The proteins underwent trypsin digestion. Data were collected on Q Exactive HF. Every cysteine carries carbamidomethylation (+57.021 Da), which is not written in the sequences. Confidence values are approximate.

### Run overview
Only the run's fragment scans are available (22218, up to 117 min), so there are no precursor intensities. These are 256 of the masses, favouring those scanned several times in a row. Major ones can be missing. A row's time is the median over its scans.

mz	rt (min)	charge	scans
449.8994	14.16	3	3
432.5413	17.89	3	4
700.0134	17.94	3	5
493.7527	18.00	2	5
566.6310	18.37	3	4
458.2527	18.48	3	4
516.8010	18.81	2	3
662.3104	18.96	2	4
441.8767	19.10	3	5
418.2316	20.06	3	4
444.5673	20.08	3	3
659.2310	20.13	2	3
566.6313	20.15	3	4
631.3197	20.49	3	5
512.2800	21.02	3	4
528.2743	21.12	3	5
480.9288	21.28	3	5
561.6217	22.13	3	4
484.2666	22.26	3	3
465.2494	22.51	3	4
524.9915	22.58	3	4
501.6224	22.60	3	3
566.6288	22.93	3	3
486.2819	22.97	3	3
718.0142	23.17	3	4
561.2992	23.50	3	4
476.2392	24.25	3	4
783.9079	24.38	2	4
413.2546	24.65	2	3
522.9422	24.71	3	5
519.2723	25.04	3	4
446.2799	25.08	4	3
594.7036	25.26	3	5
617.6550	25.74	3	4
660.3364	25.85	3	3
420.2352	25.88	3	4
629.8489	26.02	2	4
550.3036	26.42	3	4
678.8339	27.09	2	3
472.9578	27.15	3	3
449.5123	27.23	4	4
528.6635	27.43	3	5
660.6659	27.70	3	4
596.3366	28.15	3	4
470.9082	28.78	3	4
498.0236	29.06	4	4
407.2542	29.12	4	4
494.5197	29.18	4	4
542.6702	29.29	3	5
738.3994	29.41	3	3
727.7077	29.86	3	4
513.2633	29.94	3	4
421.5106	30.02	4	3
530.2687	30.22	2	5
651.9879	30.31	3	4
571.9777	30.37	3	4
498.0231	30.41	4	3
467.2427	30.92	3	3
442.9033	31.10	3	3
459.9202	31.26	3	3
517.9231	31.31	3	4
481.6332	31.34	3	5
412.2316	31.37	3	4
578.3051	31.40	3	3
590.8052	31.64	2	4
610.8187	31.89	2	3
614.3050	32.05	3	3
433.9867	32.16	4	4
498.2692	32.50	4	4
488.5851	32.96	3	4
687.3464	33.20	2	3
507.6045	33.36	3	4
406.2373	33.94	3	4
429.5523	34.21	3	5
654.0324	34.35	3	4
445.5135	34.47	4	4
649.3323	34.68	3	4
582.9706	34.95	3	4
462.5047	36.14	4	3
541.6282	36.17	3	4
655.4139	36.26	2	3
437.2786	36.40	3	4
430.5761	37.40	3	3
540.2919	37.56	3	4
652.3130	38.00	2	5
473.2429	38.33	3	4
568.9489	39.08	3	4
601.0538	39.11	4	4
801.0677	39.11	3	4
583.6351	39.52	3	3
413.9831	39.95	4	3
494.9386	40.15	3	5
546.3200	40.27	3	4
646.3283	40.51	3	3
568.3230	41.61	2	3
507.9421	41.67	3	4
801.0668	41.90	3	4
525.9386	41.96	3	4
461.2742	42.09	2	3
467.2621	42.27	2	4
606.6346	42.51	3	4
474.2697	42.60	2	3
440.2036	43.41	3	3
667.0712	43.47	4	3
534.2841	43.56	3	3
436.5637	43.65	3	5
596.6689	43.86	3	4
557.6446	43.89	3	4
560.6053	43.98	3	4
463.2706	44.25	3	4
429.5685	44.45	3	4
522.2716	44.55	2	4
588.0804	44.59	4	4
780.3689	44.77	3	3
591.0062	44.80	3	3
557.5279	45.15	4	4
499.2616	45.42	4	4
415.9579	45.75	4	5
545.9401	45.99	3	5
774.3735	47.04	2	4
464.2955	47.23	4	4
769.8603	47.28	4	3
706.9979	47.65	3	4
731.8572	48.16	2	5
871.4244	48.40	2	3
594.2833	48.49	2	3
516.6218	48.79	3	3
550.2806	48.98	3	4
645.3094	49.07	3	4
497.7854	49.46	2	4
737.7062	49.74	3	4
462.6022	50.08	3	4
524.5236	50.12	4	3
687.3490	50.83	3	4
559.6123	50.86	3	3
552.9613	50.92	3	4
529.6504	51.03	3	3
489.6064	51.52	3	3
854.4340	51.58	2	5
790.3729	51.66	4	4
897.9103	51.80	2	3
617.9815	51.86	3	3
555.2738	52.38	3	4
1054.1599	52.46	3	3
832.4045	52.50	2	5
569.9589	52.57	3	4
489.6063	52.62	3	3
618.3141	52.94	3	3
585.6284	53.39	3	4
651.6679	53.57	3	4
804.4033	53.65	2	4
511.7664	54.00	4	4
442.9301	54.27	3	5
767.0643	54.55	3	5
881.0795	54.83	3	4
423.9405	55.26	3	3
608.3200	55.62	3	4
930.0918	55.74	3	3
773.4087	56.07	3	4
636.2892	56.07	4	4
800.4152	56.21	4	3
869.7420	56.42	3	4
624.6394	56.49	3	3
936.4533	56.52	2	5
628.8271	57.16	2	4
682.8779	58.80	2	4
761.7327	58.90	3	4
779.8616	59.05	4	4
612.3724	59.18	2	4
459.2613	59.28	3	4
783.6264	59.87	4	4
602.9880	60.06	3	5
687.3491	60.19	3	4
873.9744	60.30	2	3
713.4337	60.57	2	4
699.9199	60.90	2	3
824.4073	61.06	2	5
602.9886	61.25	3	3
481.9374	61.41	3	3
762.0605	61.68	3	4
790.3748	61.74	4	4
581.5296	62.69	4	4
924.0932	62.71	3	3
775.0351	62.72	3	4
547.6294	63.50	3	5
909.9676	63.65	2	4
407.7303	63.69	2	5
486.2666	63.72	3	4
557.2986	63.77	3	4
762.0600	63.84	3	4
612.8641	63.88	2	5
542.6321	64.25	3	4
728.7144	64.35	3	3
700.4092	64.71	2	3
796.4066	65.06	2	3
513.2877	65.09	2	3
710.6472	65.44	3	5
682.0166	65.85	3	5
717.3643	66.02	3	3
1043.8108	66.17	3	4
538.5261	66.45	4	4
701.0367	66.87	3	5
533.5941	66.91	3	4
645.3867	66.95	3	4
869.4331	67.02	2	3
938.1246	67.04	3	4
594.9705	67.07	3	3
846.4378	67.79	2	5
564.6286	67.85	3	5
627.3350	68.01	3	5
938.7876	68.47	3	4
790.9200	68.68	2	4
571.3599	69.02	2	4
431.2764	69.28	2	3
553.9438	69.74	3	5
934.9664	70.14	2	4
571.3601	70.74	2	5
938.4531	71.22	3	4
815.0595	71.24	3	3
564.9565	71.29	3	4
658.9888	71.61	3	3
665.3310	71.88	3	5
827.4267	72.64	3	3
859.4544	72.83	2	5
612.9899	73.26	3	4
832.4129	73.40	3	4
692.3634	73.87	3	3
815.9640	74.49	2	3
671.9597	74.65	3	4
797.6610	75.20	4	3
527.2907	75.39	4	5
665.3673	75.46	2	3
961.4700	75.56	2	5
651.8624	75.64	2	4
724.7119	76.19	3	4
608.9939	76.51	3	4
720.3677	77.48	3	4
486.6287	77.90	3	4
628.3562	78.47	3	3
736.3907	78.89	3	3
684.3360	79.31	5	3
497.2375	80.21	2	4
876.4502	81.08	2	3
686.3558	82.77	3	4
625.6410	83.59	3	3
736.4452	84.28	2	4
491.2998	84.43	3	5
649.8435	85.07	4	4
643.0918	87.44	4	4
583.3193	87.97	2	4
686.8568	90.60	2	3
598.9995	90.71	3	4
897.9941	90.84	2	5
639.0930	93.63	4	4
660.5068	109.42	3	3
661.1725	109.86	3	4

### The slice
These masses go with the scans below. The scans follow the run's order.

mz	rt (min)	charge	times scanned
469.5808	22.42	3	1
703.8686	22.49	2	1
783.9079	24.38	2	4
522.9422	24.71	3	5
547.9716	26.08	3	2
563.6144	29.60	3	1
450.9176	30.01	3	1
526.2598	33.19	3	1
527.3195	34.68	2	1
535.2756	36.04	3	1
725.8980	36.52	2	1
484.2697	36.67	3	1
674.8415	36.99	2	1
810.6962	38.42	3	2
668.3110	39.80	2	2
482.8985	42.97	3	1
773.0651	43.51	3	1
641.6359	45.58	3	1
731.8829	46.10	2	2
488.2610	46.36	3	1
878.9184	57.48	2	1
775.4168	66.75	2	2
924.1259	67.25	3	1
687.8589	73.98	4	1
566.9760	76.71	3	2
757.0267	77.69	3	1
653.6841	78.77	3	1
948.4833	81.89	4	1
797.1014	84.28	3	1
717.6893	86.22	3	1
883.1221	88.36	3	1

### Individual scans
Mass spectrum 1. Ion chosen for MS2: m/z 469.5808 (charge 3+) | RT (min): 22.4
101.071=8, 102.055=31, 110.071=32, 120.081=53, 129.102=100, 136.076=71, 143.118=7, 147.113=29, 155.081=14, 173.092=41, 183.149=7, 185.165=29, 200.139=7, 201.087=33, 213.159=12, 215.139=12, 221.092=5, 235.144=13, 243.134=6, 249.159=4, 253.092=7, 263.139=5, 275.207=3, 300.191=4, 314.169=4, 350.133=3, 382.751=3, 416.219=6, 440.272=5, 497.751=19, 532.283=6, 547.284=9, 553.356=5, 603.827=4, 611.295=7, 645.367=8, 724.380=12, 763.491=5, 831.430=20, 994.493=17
Best candidate: AEIVYGEIDRNK (firm)
What each peak is:
mz,ion
102.06,immonium E
129.10,y1-H2O
136.08,immonium Y
147.11,y1
173.09,a2
201.09,b2
314.17,b3
350.13,YGE internal
416.22,y7²⁺
497.75,y8²⁺
532.28,y4
547.28,y9²⁺
603.83,y10²⁺
645.37,y5
831.43,y7
994.49,y8

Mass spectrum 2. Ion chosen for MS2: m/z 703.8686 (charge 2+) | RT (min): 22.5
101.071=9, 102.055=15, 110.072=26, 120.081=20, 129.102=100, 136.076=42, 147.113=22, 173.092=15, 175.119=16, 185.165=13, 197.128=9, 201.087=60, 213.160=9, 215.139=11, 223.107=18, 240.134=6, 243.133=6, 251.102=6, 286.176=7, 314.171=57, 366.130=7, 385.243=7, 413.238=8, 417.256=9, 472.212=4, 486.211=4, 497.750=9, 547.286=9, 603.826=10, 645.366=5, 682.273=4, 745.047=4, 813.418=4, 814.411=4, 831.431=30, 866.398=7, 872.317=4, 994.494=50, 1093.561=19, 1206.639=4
The same neutral mass as scan 1, in a different charge state and at about the same time. The peaks in common include scan 1's b3, y1, y5, y7, y8, y8²⁺, y9²⁺ and y10²⁺.
Best candidate: AEIVYGEIDRNK (firm)
What each peak is:
mz,ion
102.06,immonium E
129.10,y1-H2O
136.08,immonium Y
147.11,y1
173.09,a2
185.17,IV-CO internal
201.09,b2
213.16,IV internal
215.14,EI-CO internal
243.13,EI internal
286.18,a3
314.17,b3
385.24,a4
413.24,b4
417.26,y3
497.75,y8²⁺
547.29,y9²⁺
603.83,y10²⁺
645.37,y5
813.42,y7-H2O
814.41,y7-NH3
831.43,y7
994.49,y8
1093.56,y9
1206.64,y10

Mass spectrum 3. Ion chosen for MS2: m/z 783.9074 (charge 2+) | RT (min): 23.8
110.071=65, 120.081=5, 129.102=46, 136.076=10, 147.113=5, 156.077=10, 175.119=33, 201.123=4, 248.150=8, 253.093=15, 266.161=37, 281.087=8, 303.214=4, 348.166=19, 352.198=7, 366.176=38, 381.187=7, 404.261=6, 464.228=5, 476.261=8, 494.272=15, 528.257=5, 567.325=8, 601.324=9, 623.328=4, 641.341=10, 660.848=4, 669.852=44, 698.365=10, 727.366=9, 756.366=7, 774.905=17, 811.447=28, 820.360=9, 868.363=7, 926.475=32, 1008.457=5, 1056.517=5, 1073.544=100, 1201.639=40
Best candidate: LDHKFDLM[Oxidation]YAK[Methyl]R (tentative); else IDHKFDLM[Oxidation]YAK[Methyl]R (tentative)
What each peak is (first sequence):
mz,ion
110.07,immonium H
120.08,immonium F
136.08,immonium Y
175.12,y1
201.12,a2
253.09,DH internal
266.16,HK internal
348.17,b3-H2O
366.18,b3
381.19,DHK internal
476.26,b4-H2O
494.27,b4
528.26,DHKF internal
601.32,y9²⁺
623.33,b5-H2O
641.34,b5
660.85,y10-H2O²⁺
669.85,y10²⁺
698.37,y5
727.37,y11²⁺
756.37,b6
774.91,precursor-H2O²⁺
811.45,y6
926.48,y7
1056.52,y8-NH3
1073.54,y8
1201.64,y9

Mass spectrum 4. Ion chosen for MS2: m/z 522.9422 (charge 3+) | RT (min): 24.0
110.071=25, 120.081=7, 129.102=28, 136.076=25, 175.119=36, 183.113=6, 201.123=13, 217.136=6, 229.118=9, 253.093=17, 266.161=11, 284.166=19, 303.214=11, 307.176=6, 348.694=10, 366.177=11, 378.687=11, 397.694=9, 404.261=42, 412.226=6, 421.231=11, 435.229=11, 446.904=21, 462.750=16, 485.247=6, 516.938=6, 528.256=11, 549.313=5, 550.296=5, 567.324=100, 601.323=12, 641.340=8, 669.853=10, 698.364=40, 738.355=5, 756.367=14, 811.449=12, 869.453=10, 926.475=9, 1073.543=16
Best candidate: LDHKFDLM[Oxidation]YAK[Methyl]R (speculative); else IDHKFDLM[Oxidation]YAK[Methyl]R (speculative)
What each peak is (first sequence):
mz,ion
110.07,immonium H
120.08,immonium F
136.08,immonium Y
175.12,y1
201.12,a2
229.12,b2
253.09,DH internal
266.16,HK internal
366.18,b3
378.69,b6²⁺
435.23,b7²⁺
446.90,y10³⁺
485.25,y11³⁺
516.94,precursor-H2O³⁺
528.26,DHKF internal
601.32,y9²⁺
641.34,b5
669.85,y10²⁺
698.36,y5
738.36,b6-H2O
756.37,b6
811.45,y6
869.45,b7
926.48,y7
1073.54,y8

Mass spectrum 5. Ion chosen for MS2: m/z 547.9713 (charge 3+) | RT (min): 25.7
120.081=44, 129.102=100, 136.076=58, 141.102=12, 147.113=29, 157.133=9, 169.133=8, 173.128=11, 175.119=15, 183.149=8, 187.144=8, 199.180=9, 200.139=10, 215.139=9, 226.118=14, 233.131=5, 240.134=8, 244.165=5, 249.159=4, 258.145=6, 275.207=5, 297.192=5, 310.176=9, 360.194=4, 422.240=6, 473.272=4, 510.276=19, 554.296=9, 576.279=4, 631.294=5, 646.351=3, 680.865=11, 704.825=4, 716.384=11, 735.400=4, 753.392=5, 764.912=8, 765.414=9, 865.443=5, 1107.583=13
Best candidate: IPAGPVPEKWKEYK (firm)
What each peak is:
mz,ion
129.10,y1-H2O
136.08,immonium Y
147.11,y1
183.15,a2
226.12,PAG internal
310.18,y2
422.24,PAGPV internal
510.28,y13³⁺
554.30,y8²⁺
680.87,y11²⁺
716.38,y12²⁺
753.39,y5
764.91,y13²⁺
765.41,y13²⁺ 13C
1107.58,y8

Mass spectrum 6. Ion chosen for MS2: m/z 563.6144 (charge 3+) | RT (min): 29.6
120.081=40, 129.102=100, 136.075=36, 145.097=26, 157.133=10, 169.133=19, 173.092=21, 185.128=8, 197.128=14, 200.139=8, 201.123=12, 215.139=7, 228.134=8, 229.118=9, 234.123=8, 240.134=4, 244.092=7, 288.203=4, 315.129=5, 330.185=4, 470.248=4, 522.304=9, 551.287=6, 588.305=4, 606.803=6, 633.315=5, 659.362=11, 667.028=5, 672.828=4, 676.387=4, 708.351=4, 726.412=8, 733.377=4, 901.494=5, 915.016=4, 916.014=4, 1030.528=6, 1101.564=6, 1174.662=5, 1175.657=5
Best candidate: TATADQAEEIHAYIR (firm)
What each peak is:
mz,ion
136.08,immonium Y
145.10,a2
173.09,b2
288.20,y2
315.13,ADQ internal
330.19,y5²⁺
522.30,y4
551.29,y9²⁺
606.80,y10-NH3²⁺
659.36,y5
672.83,y11²⁺
708.35,y12²⁺
901.49,y7
1030.53,y8
1101.56,y9

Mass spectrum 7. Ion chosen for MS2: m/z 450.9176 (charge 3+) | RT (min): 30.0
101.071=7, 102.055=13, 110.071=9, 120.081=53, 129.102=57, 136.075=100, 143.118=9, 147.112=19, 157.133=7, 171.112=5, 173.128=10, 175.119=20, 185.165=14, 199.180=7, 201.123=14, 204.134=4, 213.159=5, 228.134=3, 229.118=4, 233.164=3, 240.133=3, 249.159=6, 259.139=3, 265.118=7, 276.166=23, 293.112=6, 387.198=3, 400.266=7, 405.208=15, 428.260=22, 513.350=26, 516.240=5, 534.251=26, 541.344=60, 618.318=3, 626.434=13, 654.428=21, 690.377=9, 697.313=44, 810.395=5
Best candidate: R[Methyl]ISGLIYEETR (good)
What each peak is:
mz,ion
102.06,immonium E
136.08,immonium Y
143.12,GL-CO internal
171.11,GL internal
173.13,IS-CO internal
175.12,y1
201.12,IS internal
259.14,y2-NH3
265.12,YE-CO internal
276.17,y2
293.11,YE internal
387.20,y3-H2O
400.27,a4
405.21,y3
428.26,b4
513.35,a5
516.24,y4-H2O
534.25,y4
541.34,b5
626.43,a6
654.43,b6
697.31,y5
810.40,y6

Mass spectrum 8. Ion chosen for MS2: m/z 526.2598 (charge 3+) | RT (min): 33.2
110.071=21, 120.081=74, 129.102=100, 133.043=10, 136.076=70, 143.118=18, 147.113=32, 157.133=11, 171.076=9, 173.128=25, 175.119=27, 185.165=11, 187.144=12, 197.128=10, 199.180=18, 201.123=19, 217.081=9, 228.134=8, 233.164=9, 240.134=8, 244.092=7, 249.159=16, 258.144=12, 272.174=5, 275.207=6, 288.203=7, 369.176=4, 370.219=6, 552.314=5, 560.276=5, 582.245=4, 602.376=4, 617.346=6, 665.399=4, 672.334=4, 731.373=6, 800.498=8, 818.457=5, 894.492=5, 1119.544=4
Best candidate: TDQLDGETDWKLR (good)
What each peak is:
mz,ion
175.12,y1
217.08,b2
288.20,y2
560.28,y9²⁺
602.38,y4
672.33,y11-NH3²⁺
818.46,y6
1119.54,y9

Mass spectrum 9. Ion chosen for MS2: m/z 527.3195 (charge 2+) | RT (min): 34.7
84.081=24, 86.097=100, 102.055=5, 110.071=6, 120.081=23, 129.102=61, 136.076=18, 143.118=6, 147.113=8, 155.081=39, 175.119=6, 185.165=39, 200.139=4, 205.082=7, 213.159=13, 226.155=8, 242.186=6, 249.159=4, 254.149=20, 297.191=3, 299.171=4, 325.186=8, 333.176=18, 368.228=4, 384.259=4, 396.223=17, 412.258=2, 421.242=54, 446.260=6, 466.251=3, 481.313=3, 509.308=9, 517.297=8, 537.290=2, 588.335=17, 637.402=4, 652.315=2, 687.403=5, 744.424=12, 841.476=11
Best candidate: VLPGVAAIKGE (firm)
What each peak is:
mz,ion
84.08,immonium K-NH3
86.10,immonium L/I
102.06,immonium E
155.08,PG internal
185.17,a2
205.08,y2
213.16,b2
242.19,IK internal
254.15,PGV internal
299.17,GVAA internal
325.19,PGVA internal
333.18,y3
384.26,AAIK internal
396.22,PGVAA internal
421.24,y9²⁺
446.26,y4
509.31,PGVAAI internal
517.30,y5
588.34,y6
687.40,y7
744.42,y8
841.48,y9

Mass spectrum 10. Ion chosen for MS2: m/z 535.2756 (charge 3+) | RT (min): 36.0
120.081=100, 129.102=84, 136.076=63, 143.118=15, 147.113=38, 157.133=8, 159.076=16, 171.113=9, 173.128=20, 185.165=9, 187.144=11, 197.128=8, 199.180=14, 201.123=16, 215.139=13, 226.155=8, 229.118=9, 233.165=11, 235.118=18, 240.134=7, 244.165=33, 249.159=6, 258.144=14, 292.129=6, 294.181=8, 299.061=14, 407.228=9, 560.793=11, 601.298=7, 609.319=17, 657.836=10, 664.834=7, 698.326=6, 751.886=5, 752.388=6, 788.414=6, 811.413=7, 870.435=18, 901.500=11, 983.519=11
Best candidate: TGVEPHIGEVQYFK (firm)
What each peak is:
mz,ion
120.08,immonium F
129.10,y1-H2O
136.08,immonium Y
143.12,IG-CO internal
147.11,y1
159.08,b2
171.11,IG internal
201.12,VE-CO internal
229.12,VE internal
235.12,PH internal
240.13,b3-H2O
258.14,b3
292.13,QY internal
294.18,y2
560.79,y9²⁺
609.32,y10²⁺
664.83,y11-H2O²⁺
751.89,y13²⁺
752.39,y13²⁺ 13C
870.44,y7
983.52,y8

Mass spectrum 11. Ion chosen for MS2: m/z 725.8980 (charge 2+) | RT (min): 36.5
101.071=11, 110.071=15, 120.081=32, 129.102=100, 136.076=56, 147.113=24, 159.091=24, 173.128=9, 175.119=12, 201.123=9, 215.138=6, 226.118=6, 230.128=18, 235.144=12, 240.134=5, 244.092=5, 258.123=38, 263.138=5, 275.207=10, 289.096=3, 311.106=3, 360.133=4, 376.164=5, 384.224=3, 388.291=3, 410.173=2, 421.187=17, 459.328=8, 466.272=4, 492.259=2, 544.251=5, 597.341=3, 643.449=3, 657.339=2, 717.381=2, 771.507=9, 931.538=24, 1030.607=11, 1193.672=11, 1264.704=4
Best candidate: WAYVCGAAIAIKK (firm)
What each peak is:
mz,ion
129.10,y1-H2O
136.08,immonium Y
147.11,y1
159.09,immonium W
230.13,a2
235.14,YV-CO internal
258.12,b2
263.14,YV internal
275.21,y2
289.10,CGA internal
360.13,CGAA internal
388.29,y3
421.19,b3
459.33,y4
466.27,y9²⁺
597.34,y11²⁺
643.45,y6
717.38,precursor-NH3²⁺
771.51,y8
931.54,y9
1030.61,y10
1193.67,y11
1264.70,y12

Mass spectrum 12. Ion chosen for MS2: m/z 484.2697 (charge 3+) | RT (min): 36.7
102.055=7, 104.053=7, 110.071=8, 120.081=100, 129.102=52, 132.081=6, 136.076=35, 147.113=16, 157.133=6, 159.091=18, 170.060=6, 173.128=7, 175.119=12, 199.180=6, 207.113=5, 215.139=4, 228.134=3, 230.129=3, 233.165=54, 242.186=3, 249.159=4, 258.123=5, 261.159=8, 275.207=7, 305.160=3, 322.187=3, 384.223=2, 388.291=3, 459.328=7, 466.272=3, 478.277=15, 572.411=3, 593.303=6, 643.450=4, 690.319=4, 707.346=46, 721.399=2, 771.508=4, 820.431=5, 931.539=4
The same neutral mass as scan 11, at another charge and at about the same time. The peaks in common include that scan's y1, y2, y3, y4, y6, y8, y9 and y9²⁺.
Best candidate: WAYVCGAAIAIKK (firm)
What each peak is:
mz,ion
129.10,y1-H2O
136.08,immonium Y
147.11,y1
159.09,immonium W
230.13,a2
258.12,b2
275.21,y2
388.29,y3
459.33,y4
466.27,y9²⁺
572.41,y5
643.45,y6
771.51,y8
931.54,y9

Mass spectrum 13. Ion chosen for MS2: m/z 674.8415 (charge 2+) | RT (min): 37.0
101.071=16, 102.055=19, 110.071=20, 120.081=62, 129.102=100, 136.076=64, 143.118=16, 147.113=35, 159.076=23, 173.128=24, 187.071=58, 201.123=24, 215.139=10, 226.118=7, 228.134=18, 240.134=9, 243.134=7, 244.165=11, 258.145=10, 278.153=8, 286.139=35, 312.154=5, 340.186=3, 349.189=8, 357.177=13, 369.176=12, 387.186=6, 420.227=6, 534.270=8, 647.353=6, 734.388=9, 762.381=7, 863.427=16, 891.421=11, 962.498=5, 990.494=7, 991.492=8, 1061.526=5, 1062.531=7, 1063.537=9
Best candidate: GEVTVESINAAMK (firm)
What each peak is:
mz,ion
102.06,immonium E
129.10,y1-H2O
147.11,y1
159.08,a2
187.07,b2
258.15,a3
278.15,y2
286.14,b3
349.19,y3
369.18,b4-H2O
387.19,b4
420.23,y4
534.27,y5
647.35,y6
734.39,y7
863.43,y8
962.50,y9
1063.54,y10

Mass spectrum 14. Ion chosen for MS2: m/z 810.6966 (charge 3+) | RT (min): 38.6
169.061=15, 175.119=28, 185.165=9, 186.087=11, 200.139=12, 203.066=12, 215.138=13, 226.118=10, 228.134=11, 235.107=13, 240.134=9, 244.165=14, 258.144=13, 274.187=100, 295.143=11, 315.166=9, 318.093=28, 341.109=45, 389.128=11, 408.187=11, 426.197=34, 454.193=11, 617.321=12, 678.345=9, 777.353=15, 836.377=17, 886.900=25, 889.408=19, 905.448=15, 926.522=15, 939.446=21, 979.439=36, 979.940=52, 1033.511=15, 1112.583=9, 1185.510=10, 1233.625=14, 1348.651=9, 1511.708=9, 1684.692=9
Best candidate: SDDAYVGGSDFSDGEPFHRLEK picked at isotope +2 (good)
What each peak is:
mz,ion
203.07,b2
258.14,y2-H2O
318.09,b3
389.13,b4
889.41,y16²⁺
926.52,y7
1112.58,y9

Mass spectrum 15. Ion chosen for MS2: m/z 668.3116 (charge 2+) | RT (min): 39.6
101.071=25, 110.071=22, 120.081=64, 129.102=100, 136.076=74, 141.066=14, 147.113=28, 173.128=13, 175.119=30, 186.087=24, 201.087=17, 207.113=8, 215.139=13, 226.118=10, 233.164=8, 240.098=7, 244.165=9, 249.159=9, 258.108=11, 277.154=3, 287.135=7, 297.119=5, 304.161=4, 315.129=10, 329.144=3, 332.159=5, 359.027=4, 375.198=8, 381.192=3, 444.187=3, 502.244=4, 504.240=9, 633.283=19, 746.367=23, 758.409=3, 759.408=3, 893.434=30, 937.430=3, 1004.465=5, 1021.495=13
Best candidate: unidentified

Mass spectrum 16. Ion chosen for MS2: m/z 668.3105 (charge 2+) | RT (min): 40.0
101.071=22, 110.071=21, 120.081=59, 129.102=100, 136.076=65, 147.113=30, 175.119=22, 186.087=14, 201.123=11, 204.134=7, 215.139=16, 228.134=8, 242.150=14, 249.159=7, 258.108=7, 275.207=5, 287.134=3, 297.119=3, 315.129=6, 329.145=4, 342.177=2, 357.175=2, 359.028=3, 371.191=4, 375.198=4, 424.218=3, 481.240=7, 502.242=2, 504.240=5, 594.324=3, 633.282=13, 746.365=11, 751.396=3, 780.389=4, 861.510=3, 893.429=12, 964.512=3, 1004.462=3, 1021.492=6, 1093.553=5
Best candidate: unknown

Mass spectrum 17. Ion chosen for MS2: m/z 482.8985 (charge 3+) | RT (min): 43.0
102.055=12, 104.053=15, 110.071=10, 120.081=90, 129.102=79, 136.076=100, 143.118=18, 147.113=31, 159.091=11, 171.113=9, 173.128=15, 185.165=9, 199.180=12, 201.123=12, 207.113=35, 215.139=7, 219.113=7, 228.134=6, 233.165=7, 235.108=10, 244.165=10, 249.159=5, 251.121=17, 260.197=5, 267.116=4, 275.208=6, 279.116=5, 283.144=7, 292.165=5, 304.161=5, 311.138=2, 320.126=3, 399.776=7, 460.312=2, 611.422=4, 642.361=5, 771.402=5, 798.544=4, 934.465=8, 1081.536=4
Best candidate: AYMFYEGFYKK (firm)
What each peak is:
mz,ion
102.06,immonium E
104.05,immonium M
120.08,immonium F
129.10,y1-H2O
136.08,immonium Y
147.11,y1
207.11,a2
235.11,b2
251.12,MF-CO internal
275.21,y2
279.12,MF internal
283.14,FY-CO internal
292.17,YK internal
311.14,FY internal
642.36,y5
771.40,y6
934.47,y7
1081.54,y8

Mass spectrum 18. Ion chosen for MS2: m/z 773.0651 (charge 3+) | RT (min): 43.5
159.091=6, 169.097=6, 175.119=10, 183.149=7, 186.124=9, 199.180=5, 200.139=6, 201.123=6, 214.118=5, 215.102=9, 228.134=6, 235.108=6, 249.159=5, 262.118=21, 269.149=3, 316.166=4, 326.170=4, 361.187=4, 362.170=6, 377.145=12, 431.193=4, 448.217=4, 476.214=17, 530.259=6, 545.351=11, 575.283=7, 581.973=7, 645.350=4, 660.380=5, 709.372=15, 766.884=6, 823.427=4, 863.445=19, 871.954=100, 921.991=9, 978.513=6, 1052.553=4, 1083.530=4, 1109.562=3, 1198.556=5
Best candidate: VDFNVPLDENGKITDDTRIR (firm)
What each peak is:
mz,ion
175.12,y1
186.12,GK internal
214.12,NV internal
215.10,b2
262.12,FN internal
326.17,PLD internal
361.19,FNV internal
362.17,b3
377.15,DFN internal
448.22,a4
476.21,b4
545.35,y4
575.28,b5
660.38,y5
709.37,y12²⁺
766.88,y13²⁺
823.43,y14²⁺
863.45,y15-NH3²⁺
871.95,y15²⁺
978.51,y17²⁺
1109.56,y19²⁺

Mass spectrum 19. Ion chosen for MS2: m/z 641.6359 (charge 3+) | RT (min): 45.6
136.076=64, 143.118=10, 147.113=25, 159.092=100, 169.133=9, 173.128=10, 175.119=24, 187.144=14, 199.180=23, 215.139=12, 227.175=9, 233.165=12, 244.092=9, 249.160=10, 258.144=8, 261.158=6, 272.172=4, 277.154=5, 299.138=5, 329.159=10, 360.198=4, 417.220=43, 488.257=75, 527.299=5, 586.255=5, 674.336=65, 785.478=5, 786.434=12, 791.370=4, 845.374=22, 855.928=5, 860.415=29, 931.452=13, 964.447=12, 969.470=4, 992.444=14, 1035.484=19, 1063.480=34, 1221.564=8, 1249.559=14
Best candidate: GRDQETTGFAWWAGNAR (firm)
What each peak is:
mz,ion
159.09,immonium W
175.12,y1
244.09,DQ internal
329.16,b3
360.20,y3
417.22,y4
488.26,y5
586.26,b5
674.34,y6
845.37,b8
860.42,y7
931.45,y8
964.45,a9
992.44,b9
1035.48,a10
1063.48,b10
1221.56,a11
1249.56,b11

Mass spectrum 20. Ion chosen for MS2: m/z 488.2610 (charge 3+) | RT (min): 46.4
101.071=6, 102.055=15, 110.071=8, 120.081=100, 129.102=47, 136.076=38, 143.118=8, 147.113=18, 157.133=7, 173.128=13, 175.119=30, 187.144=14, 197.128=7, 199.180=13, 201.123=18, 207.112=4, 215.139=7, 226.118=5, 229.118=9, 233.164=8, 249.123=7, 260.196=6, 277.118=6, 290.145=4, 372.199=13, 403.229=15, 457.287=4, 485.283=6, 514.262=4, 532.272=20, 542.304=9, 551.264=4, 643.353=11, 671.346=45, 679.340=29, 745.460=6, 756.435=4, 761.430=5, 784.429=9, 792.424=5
Best candidate: RSQLGEIFELDR (firm)
What each peak is:
mz,ion
101.07,immonium Q
102.06,immonium E
120.08,immonium F
175.12,y1
201.12,LD-CO internal
229.12,LD internal
249.12,FE-CO internal
277.12,FE internal
290.15,y2
372.20,b3
403.23,y3
457.29,a4
485.28,b4
514.26,y4-H2O
532.27,y4
542.30,b5
643.35,a6
671.35,b6
679.34,y5
756.44,a7
784.43,b7
792.42,y6

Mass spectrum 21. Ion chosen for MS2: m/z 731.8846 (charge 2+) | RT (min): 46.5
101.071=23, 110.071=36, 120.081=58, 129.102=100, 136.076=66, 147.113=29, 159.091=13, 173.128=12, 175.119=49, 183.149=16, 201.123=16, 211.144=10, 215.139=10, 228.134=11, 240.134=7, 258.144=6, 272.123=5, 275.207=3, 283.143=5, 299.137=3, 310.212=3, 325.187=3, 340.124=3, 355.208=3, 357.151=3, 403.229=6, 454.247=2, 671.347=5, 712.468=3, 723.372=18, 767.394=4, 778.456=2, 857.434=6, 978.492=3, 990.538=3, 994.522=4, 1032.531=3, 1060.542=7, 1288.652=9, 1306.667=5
The same neutral mass as scan 20, at another charge and at about the same time. The peaks in common include that scan's b6, y1 and y3.
Best candidate: RSQLGEIFELDR (good)
What each peak is:
mz,ion
101.07,immonium Q
120.08,immonium F
175.12,y1
403.23,y3
671.35,b6
723.37,precursor-NH3²⁺
978.49,y8
1060.54,b9
1288.65,b11
1306.67,y11

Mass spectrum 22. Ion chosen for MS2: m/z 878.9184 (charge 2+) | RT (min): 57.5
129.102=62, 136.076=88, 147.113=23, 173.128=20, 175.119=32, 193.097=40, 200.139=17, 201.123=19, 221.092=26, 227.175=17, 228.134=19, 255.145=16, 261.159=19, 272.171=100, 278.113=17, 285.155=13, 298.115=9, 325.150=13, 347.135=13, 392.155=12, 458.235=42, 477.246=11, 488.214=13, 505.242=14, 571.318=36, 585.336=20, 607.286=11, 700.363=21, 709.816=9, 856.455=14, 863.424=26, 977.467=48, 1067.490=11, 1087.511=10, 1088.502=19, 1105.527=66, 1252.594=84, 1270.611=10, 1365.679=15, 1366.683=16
Best candidate: GYGNLFQNYEIGEPR (firm)
What each peak is:
mz,ion
136.08,immonium Y
175.12,y1
193.10,a2
200.14,NL-CO internal
221.09,b2
228.13,NL internal
255.15,y2-NH3
261.16,LF internal
272.17,y2
278.11,b3
285.16,GNL internal
392.16,b4
458.24,y4
477.25,a5
488.21,b5-NH3
505.24,b5
571.32,y5
700.36,y6
863.42,y7
977.47,y8
1087.51,y9-H2O
1088.50,y9-NH3
1105.53,y9
1252.59,y10
1365.68,y11
1366.68,y11 13C

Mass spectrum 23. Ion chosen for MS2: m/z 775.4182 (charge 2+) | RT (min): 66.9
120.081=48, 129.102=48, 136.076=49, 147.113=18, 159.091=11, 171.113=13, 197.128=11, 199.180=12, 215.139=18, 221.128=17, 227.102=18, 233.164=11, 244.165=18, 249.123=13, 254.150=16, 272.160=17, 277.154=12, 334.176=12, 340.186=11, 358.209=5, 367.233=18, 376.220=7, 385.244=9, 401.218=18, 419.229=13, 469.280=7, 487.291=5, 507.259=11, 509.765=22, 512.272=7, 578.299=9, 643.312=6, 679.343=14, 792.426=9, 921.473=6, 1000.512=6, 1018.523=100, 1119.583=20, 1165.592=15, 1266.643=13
Best candidate: LGITFPEITAMQTK (firm)
What each peak is:
mz,ion
120.08,immonium F
129.10,y1-H2O
147.11,y1
171.11,b2
197.13,IT-H2O internal
215.14,IT internal
221.13,TF-CO internal
227.10,PE internal
249.12,TF internal
254.15,GIT-H2O internal
272.16,GIT internal
340.19,PEI internal
358.21,y3-H2O
367.23,b4-H2O
376.22,y3
385.24,b4
419.23,GITF internal
507.26,y4
509.77,y9²⁺
512.27,PEITA internal
578.30,y5
643.31,PEITAM internal
679.34,y6
792.43,y7
921.47,y8
1000.51,y9-H2O
1018.52,y9
1165.59,y10
1266.64,y11

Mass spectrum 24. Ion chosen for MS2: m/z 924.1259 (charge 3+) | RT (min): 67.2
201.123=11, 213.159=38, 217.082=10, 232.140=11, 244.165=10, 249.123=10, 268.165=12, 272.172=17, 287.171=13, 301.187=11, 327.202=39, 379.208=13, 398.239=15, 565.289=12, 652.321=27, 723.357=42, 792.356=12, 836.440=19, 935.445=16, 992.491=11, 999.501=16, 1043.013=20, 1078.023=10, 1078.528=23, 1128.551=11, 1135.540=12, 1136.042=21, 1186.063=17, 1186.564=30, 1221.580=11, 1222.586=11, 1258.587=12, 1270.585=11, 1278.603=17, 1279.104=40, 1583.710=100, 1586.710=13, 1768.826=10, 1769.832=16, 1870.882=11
Best candidate: LVNATDATLTGKPNDEEYLASWFGR picked at isotope +2 (firm)
What each peak is:
mz,ion
213.16,b2
217.08,TD internal
232.14,y2
287.17,TGK internal
327.20,b3
379.21,y3
398.24,b4
565.29,y4
652.32,y5
723.36,y6
792.36,y13²⁺
836.44,y7
935.45,y16²⁺
999.50,y8
1078.02,y19²⁺
1078.53,y19²⁺ 13C
1128.55,y9
1135.54,y20²⁺
1136.04,y20²⁺ 13C
1186.06,y21²⁺
1186.56,b22-H2O²⁺
1221.58,y22²⁺
1278.60,y23²⁺
1279.10,y23²⁺ 13C
1583.71,y13
1768.83,y15
1769.83,y15 13C

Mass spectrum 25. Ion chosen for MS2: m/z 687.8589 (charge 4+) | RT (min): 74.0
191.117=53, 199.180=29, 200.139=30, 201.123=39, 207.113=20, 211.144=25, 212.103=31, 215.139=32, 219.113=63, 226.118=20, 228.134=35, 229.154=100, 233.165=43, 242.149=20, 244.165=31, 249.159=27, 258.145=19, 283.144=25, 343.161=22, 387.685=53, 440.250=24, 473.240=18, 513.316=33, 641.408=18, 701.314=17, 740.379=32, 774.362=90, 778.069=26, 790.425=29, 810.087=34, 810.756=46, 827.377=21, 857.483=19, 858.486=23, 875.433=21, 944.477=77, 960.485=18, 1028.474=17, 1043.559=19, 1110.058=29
Best candidate: FATPIFDGAKLDDLAEWTDKAGLPR picked at isotope +1 (good)
What each peak is:
mz,ion
191.12,a2
219.11,b2
513.32,y5
641.41,y6
810.09,y22³⁺
857.48,y8
858.49,y8 13C
1043.56,y9

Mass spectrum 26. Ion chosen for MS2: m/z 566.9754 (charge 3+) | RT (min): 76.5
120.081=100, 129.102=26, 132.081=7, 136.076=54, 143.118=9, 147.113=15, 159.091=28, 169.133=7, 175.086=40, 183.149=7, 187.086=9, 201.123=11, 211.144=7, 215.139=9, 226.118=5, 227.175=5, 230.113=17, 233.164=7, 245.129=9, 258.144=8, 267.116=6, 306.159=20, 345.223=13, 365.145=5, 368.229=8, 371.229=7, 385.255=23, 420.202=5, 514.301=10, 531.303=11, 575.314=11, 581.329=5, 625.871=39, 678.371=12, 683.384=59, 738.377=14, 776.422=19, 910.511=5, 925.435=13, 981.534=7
Best candidate: FWDLRAPWLEPLR (firm)
What each peak is:
mz,ion
120.08,immonium F
159.09,immonium W
183.15,PL-CO internal
211.14,PL internal
306.16,a2
368.23,y3-NH3
385.26,y3
514.30,y4
625.87,y10²⁺
683.38,y11²⁺
776.42,y12²⁺
910.51,y7

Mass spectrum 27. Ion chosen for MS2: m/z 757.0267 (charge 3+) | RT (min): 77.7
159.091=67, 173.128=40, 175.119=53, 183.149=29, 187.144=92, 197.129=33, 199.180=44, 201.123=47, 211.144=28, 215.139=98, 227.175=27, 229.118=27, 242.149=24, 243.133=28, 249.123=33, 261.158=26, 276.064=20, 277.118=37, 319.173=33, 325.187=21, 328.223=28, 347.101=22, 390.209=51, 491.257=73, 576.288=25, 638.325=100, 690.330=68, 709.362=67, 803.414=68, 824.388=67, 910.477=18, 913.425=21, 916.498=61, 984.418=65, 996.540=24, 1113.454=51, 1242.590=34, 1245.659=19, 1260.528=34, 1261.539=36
Best candidate: TILWNGPAGVFECDAFTAGSR (firm)
What each peak is:
mz,ion
159.09,immonium W
175.12,y1
187.14,a2
197.13,b2-H2O
199.18,IL-CO internal
215.14,b2
227.18,IL internal
249.12,FT internal
276.06,CD internal
277.12,FE internal
319.17,y3
325.19,PAGV internal
328.22,b3
347.10,CDA internal
390.21,y4
491.26,y5
638.33,y6
709.36,y7
824.39,y8
910.48,b9
984.42,y9
1113.45,y10
1260.53,y11
1261.54,y11 13C

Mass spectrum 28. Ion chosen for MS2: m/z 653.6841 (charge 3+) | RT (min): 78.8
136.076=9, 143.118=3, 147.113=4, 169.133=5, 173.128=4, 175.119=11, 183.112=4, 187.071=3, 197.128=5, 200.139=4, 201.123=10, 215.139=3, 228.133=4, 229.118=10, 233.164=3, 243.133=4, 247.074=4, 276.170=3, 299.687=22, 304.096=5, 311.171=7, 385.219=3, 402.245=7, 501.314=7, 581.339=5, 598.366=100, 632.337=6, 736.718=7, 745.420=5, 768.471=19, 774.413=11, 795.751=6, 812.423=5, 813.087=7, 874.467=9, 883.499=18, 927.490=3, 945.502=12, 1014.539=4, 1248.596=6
Best candidate: ADFKGILEAMDGLPVNIR (firm)
What each peak is:
mz,ion
169.13,PV-CO internal
175.12,y1
187.07,b2
197.13,PV internal
200.14,NI-CO internal
215.14,LE-CO internal
228.13,NI internal
243.13,LE internal
247.07,MD internal
276.17,FK internal
299.69,y5²⁺
304.10,MDG internal
311.17,PVN internal
385.22,y3-NH3
402.25,y3
501.31,y4
581.34,y5-NH3
598.37,y5
632.34,b6
745.42,b7
768.47,y7
874.47,b8
883.50,y8
927.49,b9-H2O
945.50,b9
1014.54,y9
1248.60,b12

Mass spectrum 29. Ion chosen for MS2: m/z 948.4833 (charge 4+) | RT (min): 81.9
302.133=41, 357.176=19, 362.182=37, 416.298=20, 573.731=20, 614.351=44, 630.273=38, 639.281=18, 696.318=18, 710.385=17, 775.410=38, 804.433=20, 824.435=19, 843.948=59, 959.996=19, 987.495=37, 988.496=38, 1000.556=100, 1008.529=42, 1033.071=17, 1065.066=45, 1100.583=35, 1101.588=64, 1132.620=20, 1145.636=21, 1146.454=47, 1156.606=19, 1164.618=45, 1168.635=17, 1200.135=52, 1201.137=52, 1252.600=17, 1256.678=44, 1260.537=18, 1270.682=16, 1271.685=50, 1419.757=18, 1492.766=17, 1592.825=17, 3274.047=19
Best candidate: TGDDAGDGTTTATILAQAIVSEGLKNVTAGANPM[Oxidation]DLKR picked at isotope +2 (tentative)
What each peak is:
mz,ion
416.30,y3
710.39,y20³⁺
775.41,y6
1008.53,y19²⁺
1033.07,y20-CH4SO²⁺
1065.07,y20²⁺
1100.58,y21²⁺
1132.62,y22-CH4SO²⁺
1146.45,b13-H2O
1164.62,y22²⁺
1200.14,y23²⁺
1256.68,y24²⁺

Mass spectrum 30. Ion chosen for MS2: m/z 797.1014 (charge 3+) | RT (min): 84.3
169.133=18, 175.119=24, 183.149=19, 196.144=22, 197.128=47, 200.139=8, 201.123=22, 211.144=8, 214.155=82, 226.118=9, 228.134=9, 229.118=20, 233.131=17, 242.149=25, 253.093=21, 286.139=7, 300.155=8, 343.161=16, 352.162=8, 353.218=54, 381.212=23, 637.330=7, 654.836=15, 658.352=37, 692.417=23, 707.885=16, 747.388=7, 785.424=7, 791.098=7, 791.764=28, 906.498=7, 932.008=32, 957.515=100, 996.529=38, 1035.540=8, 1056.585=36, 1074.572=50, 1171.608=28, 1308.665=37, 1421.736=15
Best candidate: QIGVEGIVTALHDVPLGEVWTR (good)
What each peak is:
mz,ion
169.13,VP-CO internal
175.12,y1
183.15,PL-CO internal
197.13,VP internal
201.12,VT internal
211.14,PL internal
214.16,a2
229.12,VE internal
242.15,b2
253.09,HD internal
286.14,GVE internal
300.16,EGI internal
343.16,GVEG internal
352.16,HDV internal
381.21,b4-NH3
654.84,y11²⁺
658.35,b13-H2O²⁺
707.89,b14-H2O²⁺
791.10,precursor-H2O³⁺
932.01,y17²⁺
957.52,y8
996.53,y18²⁺
1056.59,y9
1074.57,y20²⁺
1171.61,y10
1308.67,y11
1421.74,y12

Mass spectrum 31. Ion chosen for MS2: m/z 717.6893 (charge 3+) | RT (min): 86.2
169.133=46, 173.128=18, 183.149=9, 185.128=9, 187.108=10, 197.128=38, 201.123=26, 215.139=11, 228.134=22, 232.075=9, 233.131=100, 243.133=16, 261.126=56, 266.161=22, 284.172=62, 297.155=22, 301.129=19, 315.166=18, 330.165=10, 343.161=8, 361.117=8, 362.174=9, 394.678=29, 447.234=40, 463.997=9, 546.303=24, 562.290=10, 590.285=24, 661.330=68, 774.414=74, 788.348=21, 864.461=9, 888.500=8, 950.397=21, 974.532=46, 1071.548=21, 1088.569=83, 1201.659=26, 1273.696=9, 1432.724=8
Best candidate: M[Oxidation]LTDLECAINSLIDVYHK (firm)
What each peak is:
mz,ion
173.13,SL-CO internal
185.13,AI internal
197.13,b2-CH4SO
201.12,SL internal
215.14,LT internal
228.13,IN internal
232.08,CA internal
233.13,a2
243.13,LE internal
261.13,b2
266.16,y2-H2O
284.17,y2
297.16,INS-H2O internal
301.13,YH internal
315.17,INS internal
330.17,LTD internal
361.12,ECA internal
362.17,b3
447.23,y3
546.30,y4
562.29,a5
590.29,b5
661.33,y5
774.41,y6
950.40,b8
974.53,y8
1071.55,y9-NH3
1088.57,y9
1201.66,y10
1432.72,y12

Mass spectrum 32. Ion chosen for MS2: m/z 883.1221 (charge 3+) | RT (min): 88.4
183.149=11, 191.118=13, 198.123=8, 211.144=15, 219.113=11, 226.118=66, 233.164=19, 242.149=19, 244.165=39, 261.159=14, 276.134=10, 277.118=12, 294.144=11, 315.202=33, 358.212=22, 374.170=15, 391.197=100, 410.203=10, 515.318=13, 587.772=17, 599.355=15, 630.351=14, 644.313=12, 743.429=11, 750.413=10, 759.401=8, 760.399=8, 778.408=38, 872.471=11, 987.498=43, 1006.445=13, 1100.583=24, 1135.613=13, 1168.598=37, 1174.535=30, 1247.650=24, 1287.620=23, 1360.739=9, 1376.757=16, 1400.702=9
Best candidate: AFEEAEKNAPSIIFIDEIDSIAPK (firm)
What each peak is:
mz,ion
191.12,a2
219.11,b2
233.16,IF-CO internal
244.17,y2
261.16,IF internal
277.12,FE internal
315.20,y3
515.32,y5
587.77,b11²⁺
630.35,y6
644.31,b12²⁺
743.43,y7
872.47,y8
987.50,y9
1100.58,y10
1174.54,b11
1247.65,y11
1287.62,b12
1360.74,y12
1400.70,b13

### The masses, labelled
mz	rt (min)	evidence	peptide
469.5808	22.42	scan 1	AEIVYGEIDRNK
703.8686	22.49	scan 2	AEIVYGEIDRNK
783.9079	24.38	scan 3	LDHKFDLM[Oxidation]YAK[Methyl]R (only a guess)
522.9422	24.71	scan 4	LDHKFDLM[Oxidation]YAK[Methyl]R (only a guess)
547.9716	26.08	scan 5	IPAGPVPEKWKEYK
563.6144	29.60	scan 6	TATADQAEEIHAYIR
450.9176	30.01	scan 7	R[Methyl]ISGLIYEETR
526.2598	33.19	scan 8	TDQLDGETDWKLR
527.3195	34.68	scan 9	VLPGVAAIKGE
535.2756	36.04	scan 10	TGVEPHIGEVQYFK
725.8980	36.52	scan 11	WAYVCGAAIAIKK
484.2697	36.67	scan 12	WAYVCGAAIAIKK
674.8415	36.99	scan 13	GEVTVESINAAMK
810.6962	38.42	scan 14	SDDAYVGGSDFSDGEPFHRLEK picked at isotope +2
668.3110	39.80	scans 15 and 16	unlabelled
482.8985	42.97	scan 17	AYMFYEGFYKK
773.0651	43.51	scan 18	VDFNVPLDENGKITDDTRIR
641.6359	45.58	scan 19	GRDQETTGFAWWAGNAR
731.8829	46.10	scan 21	RSQLGEIFELDR
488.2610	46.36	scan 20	RSQLGEIFELDR
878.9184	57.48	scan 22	GYGNLFQNYEIGEPR
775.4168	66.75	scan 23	LGITFPEITAMQTK
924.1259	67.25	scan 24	LVNATDATLTGKPNDEEYLASWFGR picked at isotope +2
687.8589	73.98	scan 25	FATPIFDGAKLDDLAEWTDKAGLPR picked at isotope +1
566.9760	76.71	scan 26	FWDLRAPWLEPLR
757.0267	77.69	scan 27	TILWNGPAGVFECDAFTAGSR
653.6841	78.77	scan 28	ADFKGILEAMDGLPVNIR
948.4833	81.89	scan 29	TGDDAGDGTTTATILAQAIVSEGLKNVTAGANPM[Oxidation]DLKR picked at isotope +2 (uncertain)
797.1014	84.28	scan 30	QIGVEGIVTALHDVPLGEVWTR
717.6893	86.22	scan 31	M[Oxidation]LTDLECAINSLIDVYHK
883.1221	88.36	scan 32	AFEEAEKNAPSIIFIDEIDSIAPK